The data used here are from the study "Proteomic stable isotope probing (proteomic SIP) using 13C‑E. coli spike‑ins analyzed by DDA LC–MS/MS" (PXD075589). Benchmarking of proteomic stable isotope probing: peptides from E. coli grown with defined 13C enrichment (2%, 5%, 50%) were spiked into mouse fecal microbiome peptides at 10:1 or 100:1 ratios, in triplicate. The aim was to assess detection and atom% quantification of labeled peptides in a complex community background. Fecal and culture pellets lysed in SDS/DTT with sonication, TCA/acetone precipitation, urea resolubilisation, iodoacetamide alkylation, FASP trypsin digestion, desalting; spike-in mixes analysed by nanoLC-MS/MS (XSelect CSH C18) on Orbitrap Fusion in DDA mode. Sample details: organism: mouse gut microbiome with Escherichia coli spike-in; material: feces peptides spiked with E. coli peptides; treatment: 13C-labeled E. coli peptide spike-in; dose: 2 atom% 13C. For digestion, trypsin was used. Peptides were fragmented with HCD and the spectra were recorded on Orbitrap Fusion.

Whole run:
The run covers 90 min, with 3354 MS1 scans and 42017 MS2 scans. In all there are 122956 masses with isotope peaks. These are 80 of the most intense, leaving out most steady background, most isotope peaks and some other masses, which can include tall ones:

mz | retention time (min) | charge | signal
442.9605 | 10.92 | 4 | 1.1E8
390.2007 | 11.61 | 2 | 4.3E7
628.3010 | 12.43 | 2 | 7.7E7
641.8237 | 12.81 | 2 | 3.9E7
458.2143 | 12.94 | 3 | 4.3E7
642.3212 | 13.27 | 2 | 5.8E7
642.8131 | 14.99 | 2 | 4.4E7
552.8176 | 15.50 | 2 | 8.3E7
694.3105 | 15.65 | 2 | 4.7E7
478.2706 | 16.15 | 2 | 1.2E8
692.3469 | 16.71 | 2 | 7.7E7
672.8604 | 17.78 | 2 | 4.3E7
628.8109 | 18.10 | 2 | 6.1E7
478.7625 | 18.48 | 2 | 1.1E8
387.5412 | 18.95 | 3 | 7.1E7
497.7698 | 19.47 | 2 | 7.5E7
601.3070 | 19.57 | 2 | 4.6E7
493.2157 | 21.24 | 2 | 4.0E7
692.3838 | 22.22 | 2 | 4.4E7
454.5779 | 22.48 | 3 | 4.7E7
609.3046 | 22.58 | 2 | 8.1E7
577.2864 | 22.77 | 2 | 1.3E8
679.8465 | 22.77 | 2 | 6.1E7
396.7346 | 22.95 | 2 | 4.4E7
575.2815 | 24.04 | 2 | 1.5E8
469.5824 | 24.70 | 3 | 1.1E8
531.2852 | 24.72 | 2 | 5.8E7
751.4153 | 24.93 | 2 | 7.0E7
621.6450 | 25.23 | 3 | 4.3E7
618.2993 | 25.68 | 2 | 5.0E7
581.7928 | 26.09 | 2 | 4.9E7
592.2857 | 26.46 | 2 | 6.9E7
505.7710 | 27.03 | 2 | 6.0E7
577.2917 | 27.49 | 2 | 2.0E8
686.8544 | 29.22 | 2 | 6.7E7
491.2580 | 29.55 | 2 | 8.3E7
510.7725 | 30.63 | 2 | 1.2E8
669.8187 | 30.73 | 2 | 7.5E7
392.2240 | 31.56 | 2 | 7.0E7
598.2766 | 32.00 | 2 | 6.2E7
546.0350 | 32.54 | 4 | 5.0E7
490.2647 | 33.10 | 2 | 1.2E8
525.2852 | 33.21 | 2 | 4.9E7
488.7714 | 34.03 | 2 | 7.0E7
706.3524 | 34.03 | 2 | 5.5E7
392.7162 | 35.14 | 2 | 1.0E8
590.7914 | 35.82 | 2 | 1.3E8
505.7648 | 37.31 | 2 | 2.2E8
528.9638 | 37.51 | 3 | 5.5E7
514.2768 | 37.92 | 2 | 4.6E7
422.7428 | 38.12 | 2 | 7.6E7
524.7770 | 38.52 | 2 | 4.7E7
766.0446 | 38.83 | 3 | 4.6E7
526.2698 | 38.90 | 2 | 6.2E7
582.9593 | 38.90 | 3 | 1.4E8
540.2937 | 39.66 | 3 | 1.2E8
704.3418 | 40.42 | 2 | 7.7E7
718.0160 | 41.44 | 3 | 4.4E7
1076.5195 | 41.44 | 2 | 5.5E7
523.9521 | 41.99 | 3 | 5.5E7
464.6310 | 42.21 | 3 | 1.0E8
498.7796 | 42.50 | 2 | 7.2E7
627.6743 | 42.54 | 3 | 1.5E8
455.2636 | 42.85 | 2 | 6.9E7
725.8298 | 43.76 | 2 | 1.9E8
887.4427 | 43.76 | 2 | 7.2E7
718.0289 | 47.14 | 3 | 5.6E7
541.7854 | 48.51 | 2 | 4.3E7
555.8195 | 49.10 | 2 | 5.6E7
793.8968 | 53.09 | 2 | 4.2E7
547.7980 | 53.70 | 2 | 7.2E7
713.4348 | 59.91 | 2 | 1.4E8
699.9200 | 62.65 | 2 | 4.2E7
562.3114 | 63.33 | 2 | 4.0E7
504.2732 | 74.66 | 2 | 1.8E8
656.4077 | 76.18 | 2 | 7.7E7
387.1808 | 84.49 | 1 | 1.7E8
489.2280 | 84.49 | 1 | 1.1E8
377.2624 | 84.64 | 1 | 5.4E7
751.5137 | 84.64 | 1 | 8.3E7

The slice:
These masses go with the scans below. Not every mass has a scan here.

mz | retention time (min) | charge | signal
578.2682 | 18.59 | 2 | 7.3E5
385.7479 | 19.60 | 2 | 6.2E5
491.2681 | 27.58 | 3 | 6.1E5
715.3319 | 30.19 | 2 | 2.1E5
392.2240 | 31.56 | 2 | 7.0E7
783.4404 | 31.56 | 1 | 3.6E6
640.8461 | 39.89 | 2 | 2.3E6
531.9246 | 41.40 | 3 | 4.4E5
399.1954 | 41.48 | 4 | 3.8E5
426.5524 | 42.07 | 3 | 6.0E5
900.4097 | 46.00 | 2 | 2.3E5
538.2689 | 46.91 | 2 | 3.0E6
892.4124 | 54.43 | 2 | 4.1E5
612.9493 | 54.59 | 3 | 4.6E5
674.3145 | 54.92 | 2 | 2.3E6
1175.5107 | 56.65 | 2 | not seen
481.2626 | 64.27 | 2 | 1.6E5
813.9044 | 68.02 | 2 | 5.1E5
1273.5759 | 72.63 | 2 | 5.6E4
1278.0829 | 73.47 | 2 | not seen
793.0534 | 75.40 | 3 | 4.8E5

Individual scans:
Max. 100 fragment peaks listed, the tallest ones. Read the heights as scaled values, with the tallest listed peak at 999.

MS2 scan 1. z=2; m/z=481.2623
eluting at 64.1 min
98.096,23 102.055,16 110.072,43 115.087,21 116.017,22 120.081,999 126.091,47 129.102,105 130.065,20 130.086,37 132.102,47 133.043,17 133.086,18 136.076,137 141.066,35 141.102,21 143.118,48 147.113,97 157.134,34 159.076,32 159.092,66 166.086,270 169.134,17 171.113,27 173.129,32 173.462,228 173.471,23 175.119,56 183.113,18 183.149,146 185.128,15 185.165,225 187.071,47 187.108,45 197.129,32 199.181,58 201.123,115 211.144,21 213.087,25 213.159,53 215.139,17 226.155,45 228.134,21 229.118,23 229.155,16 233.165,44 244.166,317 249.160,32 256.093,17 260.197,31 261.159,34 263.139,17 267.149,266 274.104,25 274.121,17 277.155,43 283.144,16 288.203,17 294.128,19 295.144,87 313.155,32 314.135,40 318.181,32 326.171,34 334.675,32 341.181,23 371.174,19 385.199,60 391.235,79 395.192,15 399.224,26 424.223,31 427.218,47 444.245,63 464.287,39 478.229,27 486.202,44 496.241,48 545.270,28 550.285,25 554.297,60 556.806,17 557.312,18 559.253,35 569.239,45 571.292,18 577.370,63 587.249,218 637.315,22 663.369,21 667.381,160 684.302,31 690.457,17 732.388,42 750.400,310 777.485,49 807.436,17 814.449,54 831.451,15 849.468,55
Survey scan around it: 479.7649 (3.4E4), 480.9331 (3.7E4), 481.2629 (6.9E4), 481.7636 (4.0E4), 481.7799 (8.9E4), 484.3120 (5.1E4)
Top hit: FFLYFPK
Confidence in the match: 99%
Marked peaks: 120.081 is imm F; 129.102 is y1-H2O; 130.086 is y1-NH3; 136.076 is imm Y; 147.113 is y1; 226.155 is y2-H2O; 244.166 is y2; 267.149 is a2; 295.144 is b2; 391.235 is y3; 424.223 is internal FLY; 554.297 is y4; 571.292 is b4; 667.381 is y5; 814.449 is y6

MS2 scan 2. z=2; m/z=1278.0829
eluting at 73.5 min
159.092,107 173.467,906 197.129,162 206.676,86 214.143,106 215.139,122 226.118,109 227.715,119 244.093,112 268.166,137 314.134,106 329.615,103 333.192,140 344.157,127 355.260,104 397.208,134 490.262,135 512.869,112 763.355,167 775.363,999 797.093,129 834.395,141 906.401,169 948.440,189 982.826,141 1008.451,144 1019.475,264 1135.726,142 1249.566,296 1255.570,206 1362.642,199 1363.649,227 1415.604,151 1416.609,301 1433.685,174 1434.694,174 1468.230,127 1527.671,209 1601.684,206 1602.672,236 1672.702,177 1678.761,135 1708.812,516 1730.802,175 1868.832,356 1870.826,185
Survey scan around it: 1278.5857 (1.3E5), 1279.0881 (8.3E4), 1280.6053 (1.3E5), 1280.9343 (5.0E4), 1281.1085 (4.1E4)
Top hit: LTENGATPVAWC(+57.02)FTTMPSEEWK
Confidence in the match: 90%
Marked peaks: 159.092 is imm W; 197.129 is b2-H2O; 215.139 is b2; 268.166 is internal PVA; 314.134 is internal PSE; 333.192 is y2; 344.157 is internal NGAT; 775.363 is y6; 906.401 is y7; 1255.570 is y10; 1415.604 is y11; 1601.684 is y12; 1672.702 is y13; 1868.832 is y15

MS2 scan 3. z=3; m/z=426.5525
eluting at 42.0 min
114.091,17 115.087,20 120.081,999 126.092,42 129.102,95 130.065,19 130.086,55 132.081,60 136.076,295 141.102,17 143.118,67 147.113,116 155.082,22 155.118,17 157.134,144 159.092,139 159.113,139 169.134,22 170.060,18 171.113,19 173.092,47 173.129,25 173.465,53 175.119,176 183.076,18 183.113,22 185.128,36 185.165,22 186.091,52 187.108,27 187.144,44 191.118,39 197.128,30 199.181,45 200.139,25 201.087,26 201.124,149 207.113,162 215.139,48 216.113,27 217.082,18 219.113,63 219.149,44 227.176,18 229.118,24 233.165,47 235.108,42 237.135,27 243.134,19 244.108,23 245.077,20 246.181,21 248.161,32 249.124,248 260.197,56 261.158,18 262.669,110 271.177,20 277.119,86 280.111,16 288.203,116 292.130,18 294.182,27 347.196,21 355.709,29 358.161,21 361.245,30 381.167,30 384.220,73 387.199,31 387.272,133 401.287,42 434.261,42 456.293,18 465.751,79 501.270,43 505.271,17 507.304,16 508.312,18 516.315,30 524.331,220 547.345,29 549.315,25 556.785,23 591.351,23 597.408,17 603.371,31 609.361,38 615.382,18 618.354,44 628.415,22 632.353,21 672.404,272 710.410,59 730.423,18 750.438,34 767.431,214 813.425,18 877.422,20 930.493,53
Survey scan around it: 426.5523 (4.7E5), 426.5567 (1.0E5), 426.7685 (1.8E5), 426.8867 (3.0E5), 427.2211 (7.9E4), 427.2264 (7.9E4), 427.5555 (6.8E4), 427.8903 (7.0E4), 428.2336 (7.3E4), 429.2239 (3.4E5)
Top hit: FEAYGWHVIR
Confidence in the match: 99%
Marked peaks: 120.081 is imm F; 136.076 is imm Y; 159.092 is imm W; 173.092 is internal EA-CO; 175.119 is y1; 183.076 is internal EA-H2O; 201.087 is internal EA; 207.113 is internal AY-CO; 216.113 is internal GW-CO; 235.108 is internal AY; 237.135 is internal HV; 244.108 is internal GW; 249.124 is a2; 262.669 is y4²⁺; 271.177 is y2-NH3; 277.119 is b2; 288.203 is y2; 292.130 is internal AYG; 347.196 is y5-NH3²⁺; 355.709 is y5²⁺; 381.167 is internal GWH; 384.220 is y6²⁺; 387.272 is y3; 465.751 is y7²⁺; 501.270 is y8²⁺; 507.304 is y4-NH3; 524.331 is y4; 556.785 is y9-H2O²⁺; 710.410 is y5; 767.431 is y6; 930.493 is y7

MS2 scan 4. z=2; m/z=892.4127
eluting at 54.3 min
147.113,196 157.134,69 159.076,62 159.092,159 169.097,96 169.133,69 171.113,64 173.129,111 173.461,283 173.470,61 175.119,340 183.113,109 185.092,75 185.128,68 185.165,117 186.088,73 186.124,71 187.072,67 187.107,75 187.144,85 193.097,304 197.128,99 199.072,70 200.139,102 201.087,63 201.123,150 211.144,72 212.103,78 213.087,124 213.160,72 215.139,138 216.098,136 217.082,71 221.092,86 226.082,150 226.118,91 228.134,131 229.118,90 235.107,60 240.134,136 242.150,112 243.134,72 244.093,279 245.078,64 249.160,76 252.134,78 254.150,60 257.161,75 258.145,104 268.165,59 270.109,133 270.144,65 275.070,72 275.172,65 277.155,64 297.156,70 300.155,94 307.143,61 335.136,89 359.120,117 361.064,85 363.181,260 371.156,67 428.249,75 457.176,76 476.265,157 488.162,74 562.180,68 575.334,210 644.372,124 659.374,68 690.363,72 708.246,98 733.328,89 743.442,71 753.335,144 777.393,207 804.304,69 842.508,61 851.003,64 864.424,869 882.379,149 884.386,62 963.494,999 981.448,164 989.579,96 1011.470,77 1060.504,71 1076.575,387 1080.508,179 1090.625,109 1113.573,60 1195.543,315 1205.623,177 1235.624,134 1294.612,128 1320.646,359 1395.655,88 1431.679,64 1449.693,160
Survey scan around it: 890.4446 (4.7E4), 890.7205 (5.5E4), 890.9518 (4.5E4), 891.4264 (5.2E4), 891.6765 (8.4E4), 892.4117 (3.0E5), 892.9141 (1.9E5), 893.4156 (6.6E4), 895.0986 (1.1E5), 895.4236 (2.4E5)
Top hit: GYNEDEIVSSDIVGMR
Confidence in the match: 98%
Marked peaks: 175.119 is y1; 193.097 is a2; 221.092 is b2; 307.143 is a3; 335.136 is b3; 359.120 is internal NED; 363.181 is y3; 488.162 is internal NEDE; 562.180 is b5-NH3; 575.334 is y5; 690.363 is y6; 708.246 is b6; 777.393 is y7; 804.304 is b7-NH3; 864.424 is y8; 963.494 is y9; 1076.575 is y10; 1205.623 is y11; 1320.646 is y12; 1431.679 is y13-H2O; 1449.693 is y13

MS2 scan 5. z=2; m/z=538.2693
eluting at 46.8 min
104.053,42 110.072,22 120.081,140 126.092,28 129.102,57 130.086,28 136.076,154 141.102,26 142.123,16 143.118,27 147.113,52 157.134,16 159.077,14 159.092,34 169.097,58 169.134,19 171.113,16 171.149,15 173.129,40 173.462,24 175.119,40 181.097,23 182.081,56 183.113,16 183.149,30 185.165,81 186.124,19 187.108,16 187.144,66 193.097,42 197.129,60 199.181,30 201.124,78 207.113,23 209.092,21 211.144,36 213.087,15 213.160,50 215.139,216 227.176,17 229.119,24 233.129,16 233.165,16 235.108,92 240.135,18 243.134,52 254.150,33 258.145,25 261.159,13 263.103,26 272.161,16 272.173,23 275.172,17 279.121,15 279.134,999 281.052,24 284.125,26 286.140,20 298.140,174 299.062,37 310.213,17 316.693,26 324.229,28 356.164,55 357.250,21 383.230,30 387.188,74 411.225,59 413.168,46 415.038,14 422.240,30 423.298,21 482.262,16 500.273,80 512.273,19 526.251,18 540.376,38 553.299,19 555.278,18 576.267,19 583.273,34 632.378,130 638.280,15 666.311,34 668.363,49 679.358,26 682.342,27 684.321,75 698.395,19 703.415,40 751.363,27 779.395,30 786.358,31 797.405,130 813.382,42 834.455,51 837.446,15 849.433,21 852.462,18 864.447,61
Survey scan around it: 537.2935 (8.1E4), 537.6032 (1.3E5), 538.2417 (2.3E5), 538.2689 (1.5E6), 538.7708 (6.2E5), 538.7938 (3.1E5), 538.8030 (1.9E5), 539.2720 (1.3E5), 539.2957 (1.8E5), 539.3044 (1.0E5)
Top hit: ITGLDPAEPY
Confidence in the match: 99%
Marked peaks: 136.076 is imm Y; 182.081 is y1; 187.144 is a2; 197.129 is b2-H2O; 215.139 is b2; 254.150 is b3-H2O; 272.161 is b3; 279.134 is y2; 284.125 is internal DPA; 286.140 is internal GLD; 298.140 is internal PAE; 387.188 is internal TGLD; 413.168 is internal DPAE; 482.262 is b5-H2O; 500.273 is b5; 576.267 is y5; 668.363 is b7; 779.395 is b8-H2O; 797.405 is b8

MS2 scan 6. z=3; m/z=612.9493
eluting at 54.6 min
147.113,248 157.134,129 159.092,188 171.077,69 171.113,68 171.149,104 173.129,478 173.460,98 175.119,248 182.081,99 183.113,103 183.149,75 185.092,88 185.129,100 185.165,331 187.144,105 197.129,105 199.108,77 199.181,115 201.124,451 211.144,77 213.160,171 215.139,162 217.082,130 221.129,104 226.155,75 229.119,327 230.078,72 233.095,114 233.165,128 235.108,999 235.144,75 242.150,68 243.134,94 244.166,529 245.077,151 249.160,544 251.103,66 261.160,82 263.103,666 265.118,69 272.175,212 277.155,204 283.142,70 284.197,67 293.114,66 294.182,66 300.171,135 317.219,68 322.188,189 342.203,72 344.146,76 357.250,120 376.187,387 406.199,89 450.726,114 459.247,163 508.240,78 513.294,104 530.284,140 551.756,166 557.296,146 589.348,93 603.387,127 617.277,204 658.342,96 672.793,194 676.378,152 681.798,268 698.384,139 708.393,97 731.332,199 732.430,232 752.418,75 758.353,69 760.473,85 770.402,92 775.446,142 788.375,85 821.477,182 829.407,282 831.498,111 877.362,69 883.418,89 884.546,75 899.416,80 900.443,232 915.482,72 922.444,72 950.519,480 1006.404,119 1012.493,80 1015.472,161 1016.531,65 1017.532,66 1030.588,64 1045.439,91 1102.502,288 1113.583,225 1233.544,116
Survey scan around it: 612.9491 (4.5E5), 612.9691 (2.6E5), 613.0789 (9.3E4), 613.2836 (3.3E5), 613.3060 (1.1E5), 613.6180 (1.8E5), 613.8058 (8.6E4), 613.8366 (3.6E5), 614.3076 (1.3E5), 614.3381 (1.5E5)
Top hit: DFLVEMSDAGNQAHFR
Confidence in the match: 99%
Marked peaks: 175.119 is y1; 235.108 is a2; 263.103 is b2; 322.188 is y2; 342.203 is internal LVE; 376.187 is b3; 450.726 is y8²⁺; 459.247 is y3; 508.240 is y9²⁺; 530.284 is y4; 551.756 is y10²⁺; 617.277 is y11²⁺; 658.342 is y5; 672.793 is y12-H2O²⁺; 681.798 is y12²⁺; 731.332 is y13²⁺; 829.407 is y7; 883.418 is y8-NH3; 900.443 is y8; 1015.472 is y9; 1102.502 is y10; 1233.544 is y11

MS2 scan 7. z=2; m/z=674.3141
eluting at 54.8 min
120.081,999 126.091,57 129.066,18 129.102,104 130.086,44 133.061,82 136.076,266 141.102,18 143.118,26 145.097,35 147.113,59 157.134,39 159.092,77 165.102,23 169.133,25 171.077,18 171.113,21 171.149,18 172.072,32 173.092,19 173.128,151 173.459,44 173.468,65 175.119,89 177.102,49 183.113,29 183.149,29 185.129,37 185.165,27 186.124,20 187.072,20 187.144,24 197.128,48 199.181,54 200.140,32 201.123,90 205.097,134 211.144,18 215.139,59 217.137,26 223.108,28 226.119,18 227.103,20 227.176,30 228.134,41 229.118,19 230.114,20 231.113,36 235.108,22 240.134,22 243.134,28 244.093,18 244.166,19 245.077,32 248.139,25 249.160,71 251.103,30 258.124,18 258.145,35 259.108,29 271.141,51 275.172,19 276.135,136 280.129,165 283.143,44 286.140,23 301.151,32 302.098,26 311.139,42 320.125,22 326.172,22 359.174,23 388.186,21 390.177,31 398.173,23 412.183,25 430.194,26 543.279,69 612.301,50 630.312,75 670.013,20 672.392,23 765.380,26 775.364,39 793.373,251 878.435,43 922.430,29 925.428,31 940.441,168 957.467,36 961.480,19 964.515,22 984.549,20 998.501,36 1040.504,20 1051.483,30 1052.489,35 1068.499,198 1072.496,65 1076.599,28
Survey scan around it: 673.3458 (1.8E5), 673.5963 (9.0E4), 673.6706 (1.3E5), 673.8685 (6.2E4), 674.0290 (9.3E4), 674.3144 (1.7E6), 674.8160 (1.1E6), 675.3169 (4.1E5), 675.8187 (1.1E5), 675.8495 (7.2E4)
Top hit: KGDEISYFQFGG
Confidence in the match: 99%
Marked peaks: 120.081 is imm F; 133.061 is y2; 136.076 is imm Y; 173.128 is internal IS-CO; 177.102 is internal FG-CO; 183.113 is internal IS-H2O; 186.124 is b2; 201.123 is internal IS; 205.097 is internal FG; 215.139 is internal EI-CO; 223.108 is internal SY-CO; 243.134 is internal EI; 245.077 is internal DE; 248.139 is internal FQ-CO; 251.103 is internal SY; 276.135 is internal FQ; 280.129 is y3; 283.143 is b3-H2O; 301.151 is b3; 302.098 is internal GDE; 311.139 is internal YF; 388.186 is b7-H2O²⁺; 390.177 is y4-H2O; 398.173 is internal SYF; 412.183 is b4-H2O; 430.194 is b4; 543.279 is b5; 612.301 is b6-H2O; 630.312 is b6; 765.380 is a7; 775.364 is b7-H2O; 793.373 is b7; 922.430 is b8-H2O; 940.441 is b8; 1040.504 is a9; 1051.483 is b9-NH3; 1052.489 is b9-NH3 13C; 1068.499 is b9

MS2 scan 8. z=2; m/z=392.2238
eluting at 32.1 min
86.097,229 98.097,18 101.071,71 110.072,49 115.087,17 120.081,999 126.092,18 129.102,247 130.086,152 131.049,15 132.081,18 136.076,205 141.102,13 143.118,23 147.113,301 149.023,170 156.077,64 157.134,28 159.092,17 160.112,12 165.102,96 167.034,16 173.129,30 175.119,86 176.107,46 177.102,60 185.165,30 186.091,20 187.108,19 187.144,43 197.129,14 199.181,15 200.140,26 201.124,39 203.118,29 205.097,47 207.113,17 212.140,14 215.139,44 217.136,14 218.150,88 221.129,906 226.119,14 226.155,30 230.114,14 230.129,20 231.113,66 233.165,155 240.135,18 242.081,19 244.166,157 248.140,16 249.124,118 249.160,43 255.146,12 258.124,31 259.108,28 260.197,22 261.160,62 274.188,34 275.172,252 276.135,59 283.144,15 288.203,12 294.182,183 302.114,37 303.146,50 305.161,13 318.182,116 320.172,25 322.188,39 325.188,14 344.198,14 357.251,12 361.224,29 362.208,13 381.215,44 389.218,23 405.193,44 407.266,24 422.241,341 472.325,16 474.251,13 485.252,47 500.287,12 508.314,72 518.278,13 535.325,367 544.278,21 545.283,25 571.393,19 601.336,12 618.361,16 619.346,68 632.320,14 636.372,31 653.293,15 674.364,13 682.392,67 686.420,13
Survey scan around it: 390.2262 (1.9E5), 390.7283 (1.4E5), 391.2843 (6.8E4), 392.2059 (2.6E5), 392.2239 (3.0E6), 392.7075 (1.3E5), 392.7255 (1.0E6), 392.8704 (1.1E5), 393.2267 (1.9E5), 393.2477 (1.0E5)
Top hit: TFIFGAK
Confidence in the match: 99%
Marked peaks: 86.097 is imm L/I; 120.081 is imm F; 129.102 is y1-H2O; 130.086 is y1-NH3; 147.113 is y1; 177.102 is internal FG-CO; 200.140 is y2-H2O; 201.124 is y2-NH3; 205.097 is internal FG; 218.150 is y2; 221.129 is a2; 231.113 is b2-H2O; 233.165 is internal FI-CO; 249.124 is b2; 261.160 is internal FI; 275.172 is y3; 276.135 is internal FGA; 318.182 is internal IFG; 344.198 is b3-H2O; 362.208 is b3; 389.218 is internal IFGA; 422.241 is y4; 535.325 is y5; 682.392 is y6

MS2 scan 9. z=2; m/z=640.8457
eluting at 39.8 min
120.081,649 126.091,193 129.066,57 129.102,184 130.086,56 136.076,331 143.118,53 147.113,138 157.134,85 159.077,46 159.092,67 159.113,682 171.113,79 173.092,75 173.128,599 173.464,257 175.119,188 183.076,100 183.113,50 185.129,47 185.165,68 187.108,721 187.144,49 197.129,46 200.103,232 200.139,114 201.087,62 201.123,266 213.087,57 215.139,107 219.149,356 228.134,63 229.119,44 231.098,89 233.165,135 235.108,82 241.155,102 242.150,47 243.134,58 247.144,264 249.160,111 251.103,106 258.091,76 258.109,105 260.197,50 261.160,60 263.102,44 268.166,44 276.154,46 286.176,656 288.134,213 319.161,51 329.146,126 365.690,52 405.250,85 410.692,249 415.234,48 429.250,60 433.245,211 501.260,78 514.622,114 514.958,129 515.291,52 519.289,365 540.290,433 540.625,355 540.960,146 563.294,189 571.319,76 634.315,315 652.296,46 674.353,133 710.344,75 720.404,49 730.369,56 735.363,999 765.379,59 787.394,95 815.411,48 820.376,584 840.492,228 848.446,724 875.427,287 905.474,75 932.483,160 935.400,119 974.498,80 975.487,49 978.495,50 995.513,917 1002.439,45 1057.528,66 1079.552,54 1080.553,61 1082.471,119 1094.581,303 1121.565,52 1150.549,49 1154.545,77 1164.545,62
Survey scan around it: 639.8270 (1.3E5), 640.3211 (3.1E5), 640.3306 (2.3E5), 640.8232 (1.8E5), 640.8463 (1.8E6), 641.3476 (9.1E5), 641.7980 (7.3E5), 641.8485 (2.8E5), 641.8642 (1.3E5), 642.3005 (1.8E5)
Top hit: SVVFITDGSVTR
Confidence in the match: 99%
Marked peaks: 120.081 is imm F; 159.113 is a2; 175.119 is y1; 187.108 is b2; 268.166 is b3-H2O; 286.176 is b3; 405.250 is a4; 415.234 is b4-H2O; 433.245 is b4; 519.289 is y5; 634.315 is y6; 735.363 is y7; 848.446 is y8; 978.495 is y9-NH3; 995.513 is y9; 1094.581 is y10

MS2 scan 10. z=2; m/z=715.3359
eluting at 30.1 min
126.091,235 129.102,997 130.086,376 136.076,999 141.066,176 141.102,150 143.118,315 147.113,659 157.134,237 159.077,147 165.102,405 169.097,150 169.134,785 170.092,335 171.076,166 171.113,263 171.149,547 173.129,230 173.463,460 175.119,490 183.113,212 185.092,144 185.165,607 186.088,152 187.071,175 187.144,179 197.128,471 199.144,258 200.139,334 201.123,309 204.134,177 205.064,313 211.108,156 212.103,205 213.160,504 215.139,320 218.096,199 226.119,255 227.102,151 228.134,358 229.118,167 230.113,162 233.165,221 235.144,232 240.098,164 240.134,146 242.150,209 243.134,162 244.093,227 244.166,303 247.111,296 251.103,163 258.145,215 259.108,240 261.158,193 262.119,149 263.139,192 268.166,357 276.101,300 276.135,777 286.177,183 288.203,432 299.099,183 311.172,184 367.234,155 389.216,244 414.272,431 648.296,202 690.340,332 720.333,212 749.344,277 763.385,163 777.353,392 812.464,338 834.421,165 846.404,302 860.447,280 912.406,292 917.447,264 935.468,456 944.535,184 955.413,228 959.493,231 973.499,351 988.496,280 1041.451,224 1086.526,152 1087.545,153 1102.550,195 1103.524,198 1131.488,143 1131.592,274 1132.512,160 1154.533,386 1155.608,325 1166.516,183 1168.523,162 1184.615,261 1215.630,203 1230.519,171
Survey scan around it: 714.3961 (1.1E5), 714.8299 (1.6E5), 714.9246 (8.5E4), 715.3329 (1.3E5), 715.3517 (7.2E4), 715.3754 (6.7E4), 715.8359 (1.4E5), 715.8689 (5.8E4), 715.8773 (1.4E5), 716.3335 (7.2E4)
Top hit: FQLEYTGSDNQK
Confidence in the match: 90%
Marked peaks: 129.102 is y1-H2O; 130.086 is y1-NH3; 136.076 is imm Y; 147.113 is y1; 258.145 is y2-NH3; 259.108 is b2-NH3; 276.135 is b2; 389.216 is b3; 648.296 is y6; 749.344 is y7; 912.406 is y8; 1041.451 is b9; 1154.533 is y10
Probably mixed in: IVINQGLGAATQDK (2+), giving 213.160 is b2; 690.340 is y7; 860.447 is y9; 1102.550 is y11; 1215.630 is y12

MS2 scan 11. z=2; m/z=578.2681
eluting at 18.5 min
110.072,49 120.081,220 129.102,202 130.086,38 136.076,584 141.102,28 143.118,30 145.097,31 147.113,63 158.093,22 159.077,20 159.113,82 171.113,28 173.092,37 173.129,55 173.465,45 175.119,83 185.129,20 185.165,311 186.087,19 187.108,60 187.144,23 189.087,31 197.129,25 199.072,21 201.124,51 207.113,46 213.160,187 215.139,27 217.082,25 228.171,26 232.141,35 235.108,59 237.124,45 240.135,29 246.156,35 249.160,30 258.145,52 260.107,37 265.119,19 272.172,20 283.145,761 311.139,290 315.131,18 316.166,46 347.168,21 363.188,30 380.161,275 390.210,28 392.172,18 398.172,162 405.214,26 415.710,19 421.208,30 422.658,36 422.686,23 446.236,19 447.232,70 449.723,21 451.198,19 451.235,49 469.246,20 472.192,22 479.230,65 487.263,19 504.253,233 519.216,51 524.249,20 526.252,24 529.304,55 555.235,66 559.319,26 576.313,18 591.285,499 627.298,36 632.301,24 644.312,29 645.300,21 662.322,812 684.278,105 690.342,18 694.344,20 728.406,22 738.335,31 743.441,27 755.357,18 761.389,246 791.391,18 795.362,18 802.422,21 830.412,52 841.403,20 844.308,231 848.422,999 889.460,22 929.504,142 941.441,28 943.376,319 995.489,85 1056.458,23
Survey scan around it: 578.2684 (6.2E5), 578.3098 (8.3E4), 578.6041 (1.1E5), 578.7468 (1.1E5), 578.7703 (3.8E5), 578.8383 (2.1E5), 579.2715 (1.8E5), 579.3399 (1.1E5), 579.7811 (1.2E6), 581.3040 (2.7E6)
Top hit: VIVC(+57.02)EYC(+57.02)GR
Confidence in the match: 99%
Marked peaks: 136.076 is imm Y; 158.093 is y1-NH3; 175.119 is y1; 185.165 is a2; 213.160 is b2; 232.141 is y2; 392.172 is y3; 422.658 is y6²⁺; 472.192 is y7²⁺; 555.235 is y4; 684.278 is y5; 844.308 is y6; 943.376 is y7; 1056.458 is y8

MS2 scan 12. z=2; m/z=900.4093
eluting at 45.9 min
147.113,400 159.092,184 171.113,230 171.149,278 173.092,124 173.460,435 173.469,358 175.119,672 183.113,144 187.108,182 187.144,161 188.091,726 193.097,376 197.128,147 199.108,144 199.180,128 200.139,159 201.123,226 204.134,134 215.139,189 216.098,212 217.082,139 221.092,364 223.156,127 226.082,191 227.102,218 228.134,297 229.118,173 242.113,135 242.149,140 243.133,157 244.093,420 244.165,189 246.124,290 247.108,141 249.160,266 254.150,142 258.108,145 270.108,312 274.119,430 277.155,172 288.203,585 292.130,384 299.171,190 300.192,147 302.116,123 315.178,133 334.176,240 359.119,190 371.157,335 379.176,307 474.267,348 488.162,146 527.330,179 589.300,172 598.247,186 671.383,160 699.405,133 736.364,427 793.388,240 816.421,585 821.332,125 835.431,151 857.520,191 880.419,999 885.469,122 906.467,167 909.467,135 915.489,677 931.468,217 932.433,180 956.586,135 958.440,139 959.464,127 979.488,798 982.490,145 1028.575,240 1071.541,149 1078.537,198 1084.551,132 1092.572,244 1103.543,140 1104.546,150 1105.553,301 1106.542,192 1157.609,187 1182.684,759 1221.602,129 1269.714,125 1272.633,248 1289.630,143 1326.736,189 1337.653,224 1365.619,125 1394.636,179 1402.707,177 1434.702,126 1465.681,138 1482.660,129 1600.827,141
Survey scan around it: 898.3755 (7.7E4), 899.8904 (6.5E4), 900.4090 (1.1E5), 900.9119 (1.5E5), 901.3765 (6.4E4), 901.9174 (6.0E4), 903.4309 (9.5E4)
Relative to scan 4, the neutral mass is about 15.99 Da heavier. The peaks in common include that scan's b2 and y1. Shifted by that mass: scan 4's y3 to 379.176, y7 to 793.388, y8 to 880.419, y9 to 979.488, y10 to 1092.572.
Top hit: GYNEDEIVSSDIVGM(+15.99)R
Confidence in the match: 99%
Marked peaks: 175.119 is y1; 193.097 is a2; 221.092 is b2; 315.178 is y3-CH4SO; 379.176 is y3; 527.330 is y5-CH4SO; 793.388 is y7; 816.421 is y8-CH4SO; 821.332 is b7; 880.419 is y8; 915.489 is y9-CH4SO; 979.488 is y9; 1028.575 is y10-CH4SO; 1092.572 is y10; 1157.609 is y11-CH4SO; 1465.681 is y13

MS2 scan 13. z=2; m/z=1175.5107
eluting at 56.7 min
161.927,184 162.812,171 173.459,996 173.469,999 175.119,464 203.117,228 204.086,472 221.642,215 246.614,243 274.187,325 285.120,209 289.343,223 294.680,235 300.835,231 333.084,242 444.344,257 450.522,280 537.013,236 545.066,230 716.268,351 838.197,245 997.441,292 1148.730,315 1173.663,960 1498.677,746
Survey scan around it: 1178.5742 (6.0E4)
Top hit: none found

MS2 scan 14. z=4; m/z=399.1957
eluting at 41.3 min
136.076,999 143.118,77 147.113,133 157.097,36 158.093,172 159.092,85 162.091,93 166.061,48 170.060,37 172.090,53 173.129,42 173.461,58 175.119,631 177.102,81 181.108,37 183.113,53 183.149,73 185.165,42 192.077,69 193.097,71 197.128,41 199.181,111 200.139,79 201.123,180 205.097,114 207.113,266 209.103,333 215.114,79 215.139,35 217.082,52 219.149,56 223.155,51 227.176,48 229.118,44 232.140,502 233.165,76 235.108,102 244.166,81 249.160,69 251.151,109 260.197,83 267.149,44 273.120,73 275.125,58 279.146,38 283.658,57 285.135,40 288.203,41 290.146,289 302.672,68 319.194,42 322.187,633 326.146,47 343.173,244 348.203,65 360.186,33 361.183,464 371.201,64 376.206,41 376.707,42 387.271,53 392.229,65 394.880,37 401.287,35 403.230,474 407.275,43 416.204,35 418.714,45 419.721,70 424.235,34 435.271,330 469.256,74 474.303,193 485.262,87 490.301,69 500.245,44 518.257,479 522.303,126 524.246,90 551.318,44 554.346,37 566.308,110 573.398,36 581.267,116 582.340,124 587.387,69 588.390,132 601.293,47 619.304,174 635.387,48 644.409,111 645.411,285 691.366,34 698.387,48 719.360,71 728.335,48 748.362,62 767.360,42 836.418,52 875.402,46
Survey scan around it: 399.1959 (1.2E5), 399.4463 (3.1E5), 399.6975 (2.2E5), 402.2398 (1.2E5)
Top hit: FSPLHHFFGYEGR
Confidence in the match: 99%
Marked peaks: 136.076 is imm Y; 158.093 is y1-NH3; 172.090 is y3-H2O²⁺; 175.119 is y1; 207.113 is a2; 215.114 is y2-NH3; 232.140 is y2; 235.108 is b2; 343.173 is y3-H2O; 348.203 is internal PLH; 360.186 is b6²⁺; 361.183 is y3; 485.262 is internal PLHH; 524.246 is y4; 581.267 is y5; 691.366 is a6; 719.360 is b6; 728.335 is y6; 875.402 is y7

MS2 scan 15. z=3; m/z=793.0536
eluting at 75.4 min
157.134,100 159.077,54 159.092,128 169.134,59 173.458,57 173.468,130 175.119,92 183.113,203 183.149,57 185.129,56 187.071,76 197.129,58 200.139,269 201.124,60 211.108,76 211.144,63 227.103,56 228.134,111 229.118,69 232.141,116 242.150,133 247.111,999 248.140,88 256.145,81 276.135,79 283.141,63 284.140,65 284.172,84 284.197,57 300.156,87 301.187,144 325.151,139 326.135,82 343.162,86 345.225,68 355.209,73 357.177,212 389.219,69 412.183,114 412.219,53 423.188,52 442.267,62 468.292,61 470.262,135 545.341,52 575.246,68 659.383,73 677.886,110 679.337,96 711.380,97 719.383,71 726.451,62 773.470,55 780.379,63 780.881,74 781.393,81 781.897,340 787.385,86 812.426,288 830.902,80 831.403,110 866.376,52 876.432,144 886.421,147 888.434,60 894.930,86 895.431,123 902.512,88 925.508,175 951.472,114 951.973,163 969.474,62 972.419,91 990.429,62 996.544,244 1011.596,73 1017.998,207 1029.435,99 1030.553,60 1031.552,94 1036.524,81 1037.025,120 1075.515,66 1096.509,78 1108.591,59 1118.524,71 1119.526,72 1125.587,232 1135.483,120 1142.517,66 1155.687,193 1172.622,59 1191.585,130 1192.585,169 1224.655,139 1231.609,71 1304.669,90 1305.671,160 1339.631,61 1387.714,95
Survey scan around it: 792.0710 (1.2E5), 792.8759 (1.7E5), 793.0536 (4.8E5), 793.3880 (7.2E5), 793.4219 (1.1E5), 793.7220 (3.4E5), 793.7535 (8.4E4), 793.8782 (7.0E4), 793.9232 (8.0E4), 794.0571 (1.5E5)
Top hit: not identified

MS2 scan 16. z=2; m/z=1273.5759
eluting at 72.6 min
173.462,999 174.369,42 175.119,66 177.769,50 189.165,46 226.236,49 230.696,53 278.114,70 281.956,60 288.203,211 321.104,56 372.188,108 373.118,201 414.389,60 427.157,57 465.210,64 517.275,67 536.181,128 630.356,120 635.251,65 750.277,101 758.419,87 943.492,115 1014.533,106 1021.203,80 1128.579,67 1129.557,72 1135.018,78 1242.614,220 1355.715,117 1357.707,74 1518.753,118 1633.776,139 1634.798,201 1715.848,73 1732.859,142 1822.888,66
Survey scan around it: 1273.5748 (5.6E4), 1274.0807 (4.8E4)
Top hit: YNPC(+57.02)DYVDYINNANAQINDLR isolated at M+1
Confidence in the match: 99%
Marked peaks: 175.119 is y1; 278.114 is b2; 288.203 is y2; 373.118 is internal PC(+57.02)D; 517.275 is y4; 536.181 is internal PC(+57.02)DY; 630.356 is y5; 635.251 is internal PC(+57.02)DYV; 750.277 is internal PC(+57.02)DYVD; 758.419 is y6; 943.492 is y8; 1014.533 is y9; 1128.579 is y10; 1242.614 is y11; 1355.715 is y12; 1518.753 is y13; 1633.776 is y14; 1715.848 is y15-NH3; 1732.859 is y15

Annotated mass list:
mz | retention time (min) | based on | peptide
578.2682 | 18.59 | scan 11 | VIVC(+57.02)EYC(+57.02)GR
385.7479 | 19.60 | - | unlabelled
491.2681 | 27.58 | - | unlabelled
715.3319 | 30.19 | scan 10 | FQLEYTGSDNQK
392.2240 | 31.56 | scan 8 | TFIFGAK
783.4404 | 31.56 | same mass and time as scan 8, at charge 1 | TFIFGAK
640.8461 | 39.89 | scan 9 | SVVFITDGSVTR
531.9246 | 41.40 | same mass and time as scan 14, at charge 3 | FSPLHHFFGYEGR
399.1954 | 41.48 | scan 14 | FSPLHHFFGYEGR
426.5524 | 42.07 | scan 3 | FEAYGWHVIR
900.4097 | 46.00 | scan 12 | GYNEDEIVSSDIVGM(+15.99)R
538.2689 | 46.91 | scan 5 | ITGLDPAEPY
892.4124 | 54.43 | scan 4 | GYNEDEIVSSDIVGMR
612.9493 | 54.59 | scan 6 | DFLVEMSDAGNQAHFR
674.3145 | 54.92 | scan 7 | KGDEISYFQFGG
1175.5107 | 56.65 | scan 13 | unlabelled
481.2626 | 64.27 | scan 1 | FFLYFPK
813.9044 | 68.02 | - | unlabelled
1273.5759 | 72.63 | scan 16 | YNPC(+57.02)DYVDYINNANAQINDLR isolated at M+1
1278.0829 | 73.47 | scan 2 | LTENGATPVAWC(+57.02)FTTMPSEEWK
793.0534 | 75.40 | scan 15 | unlabelled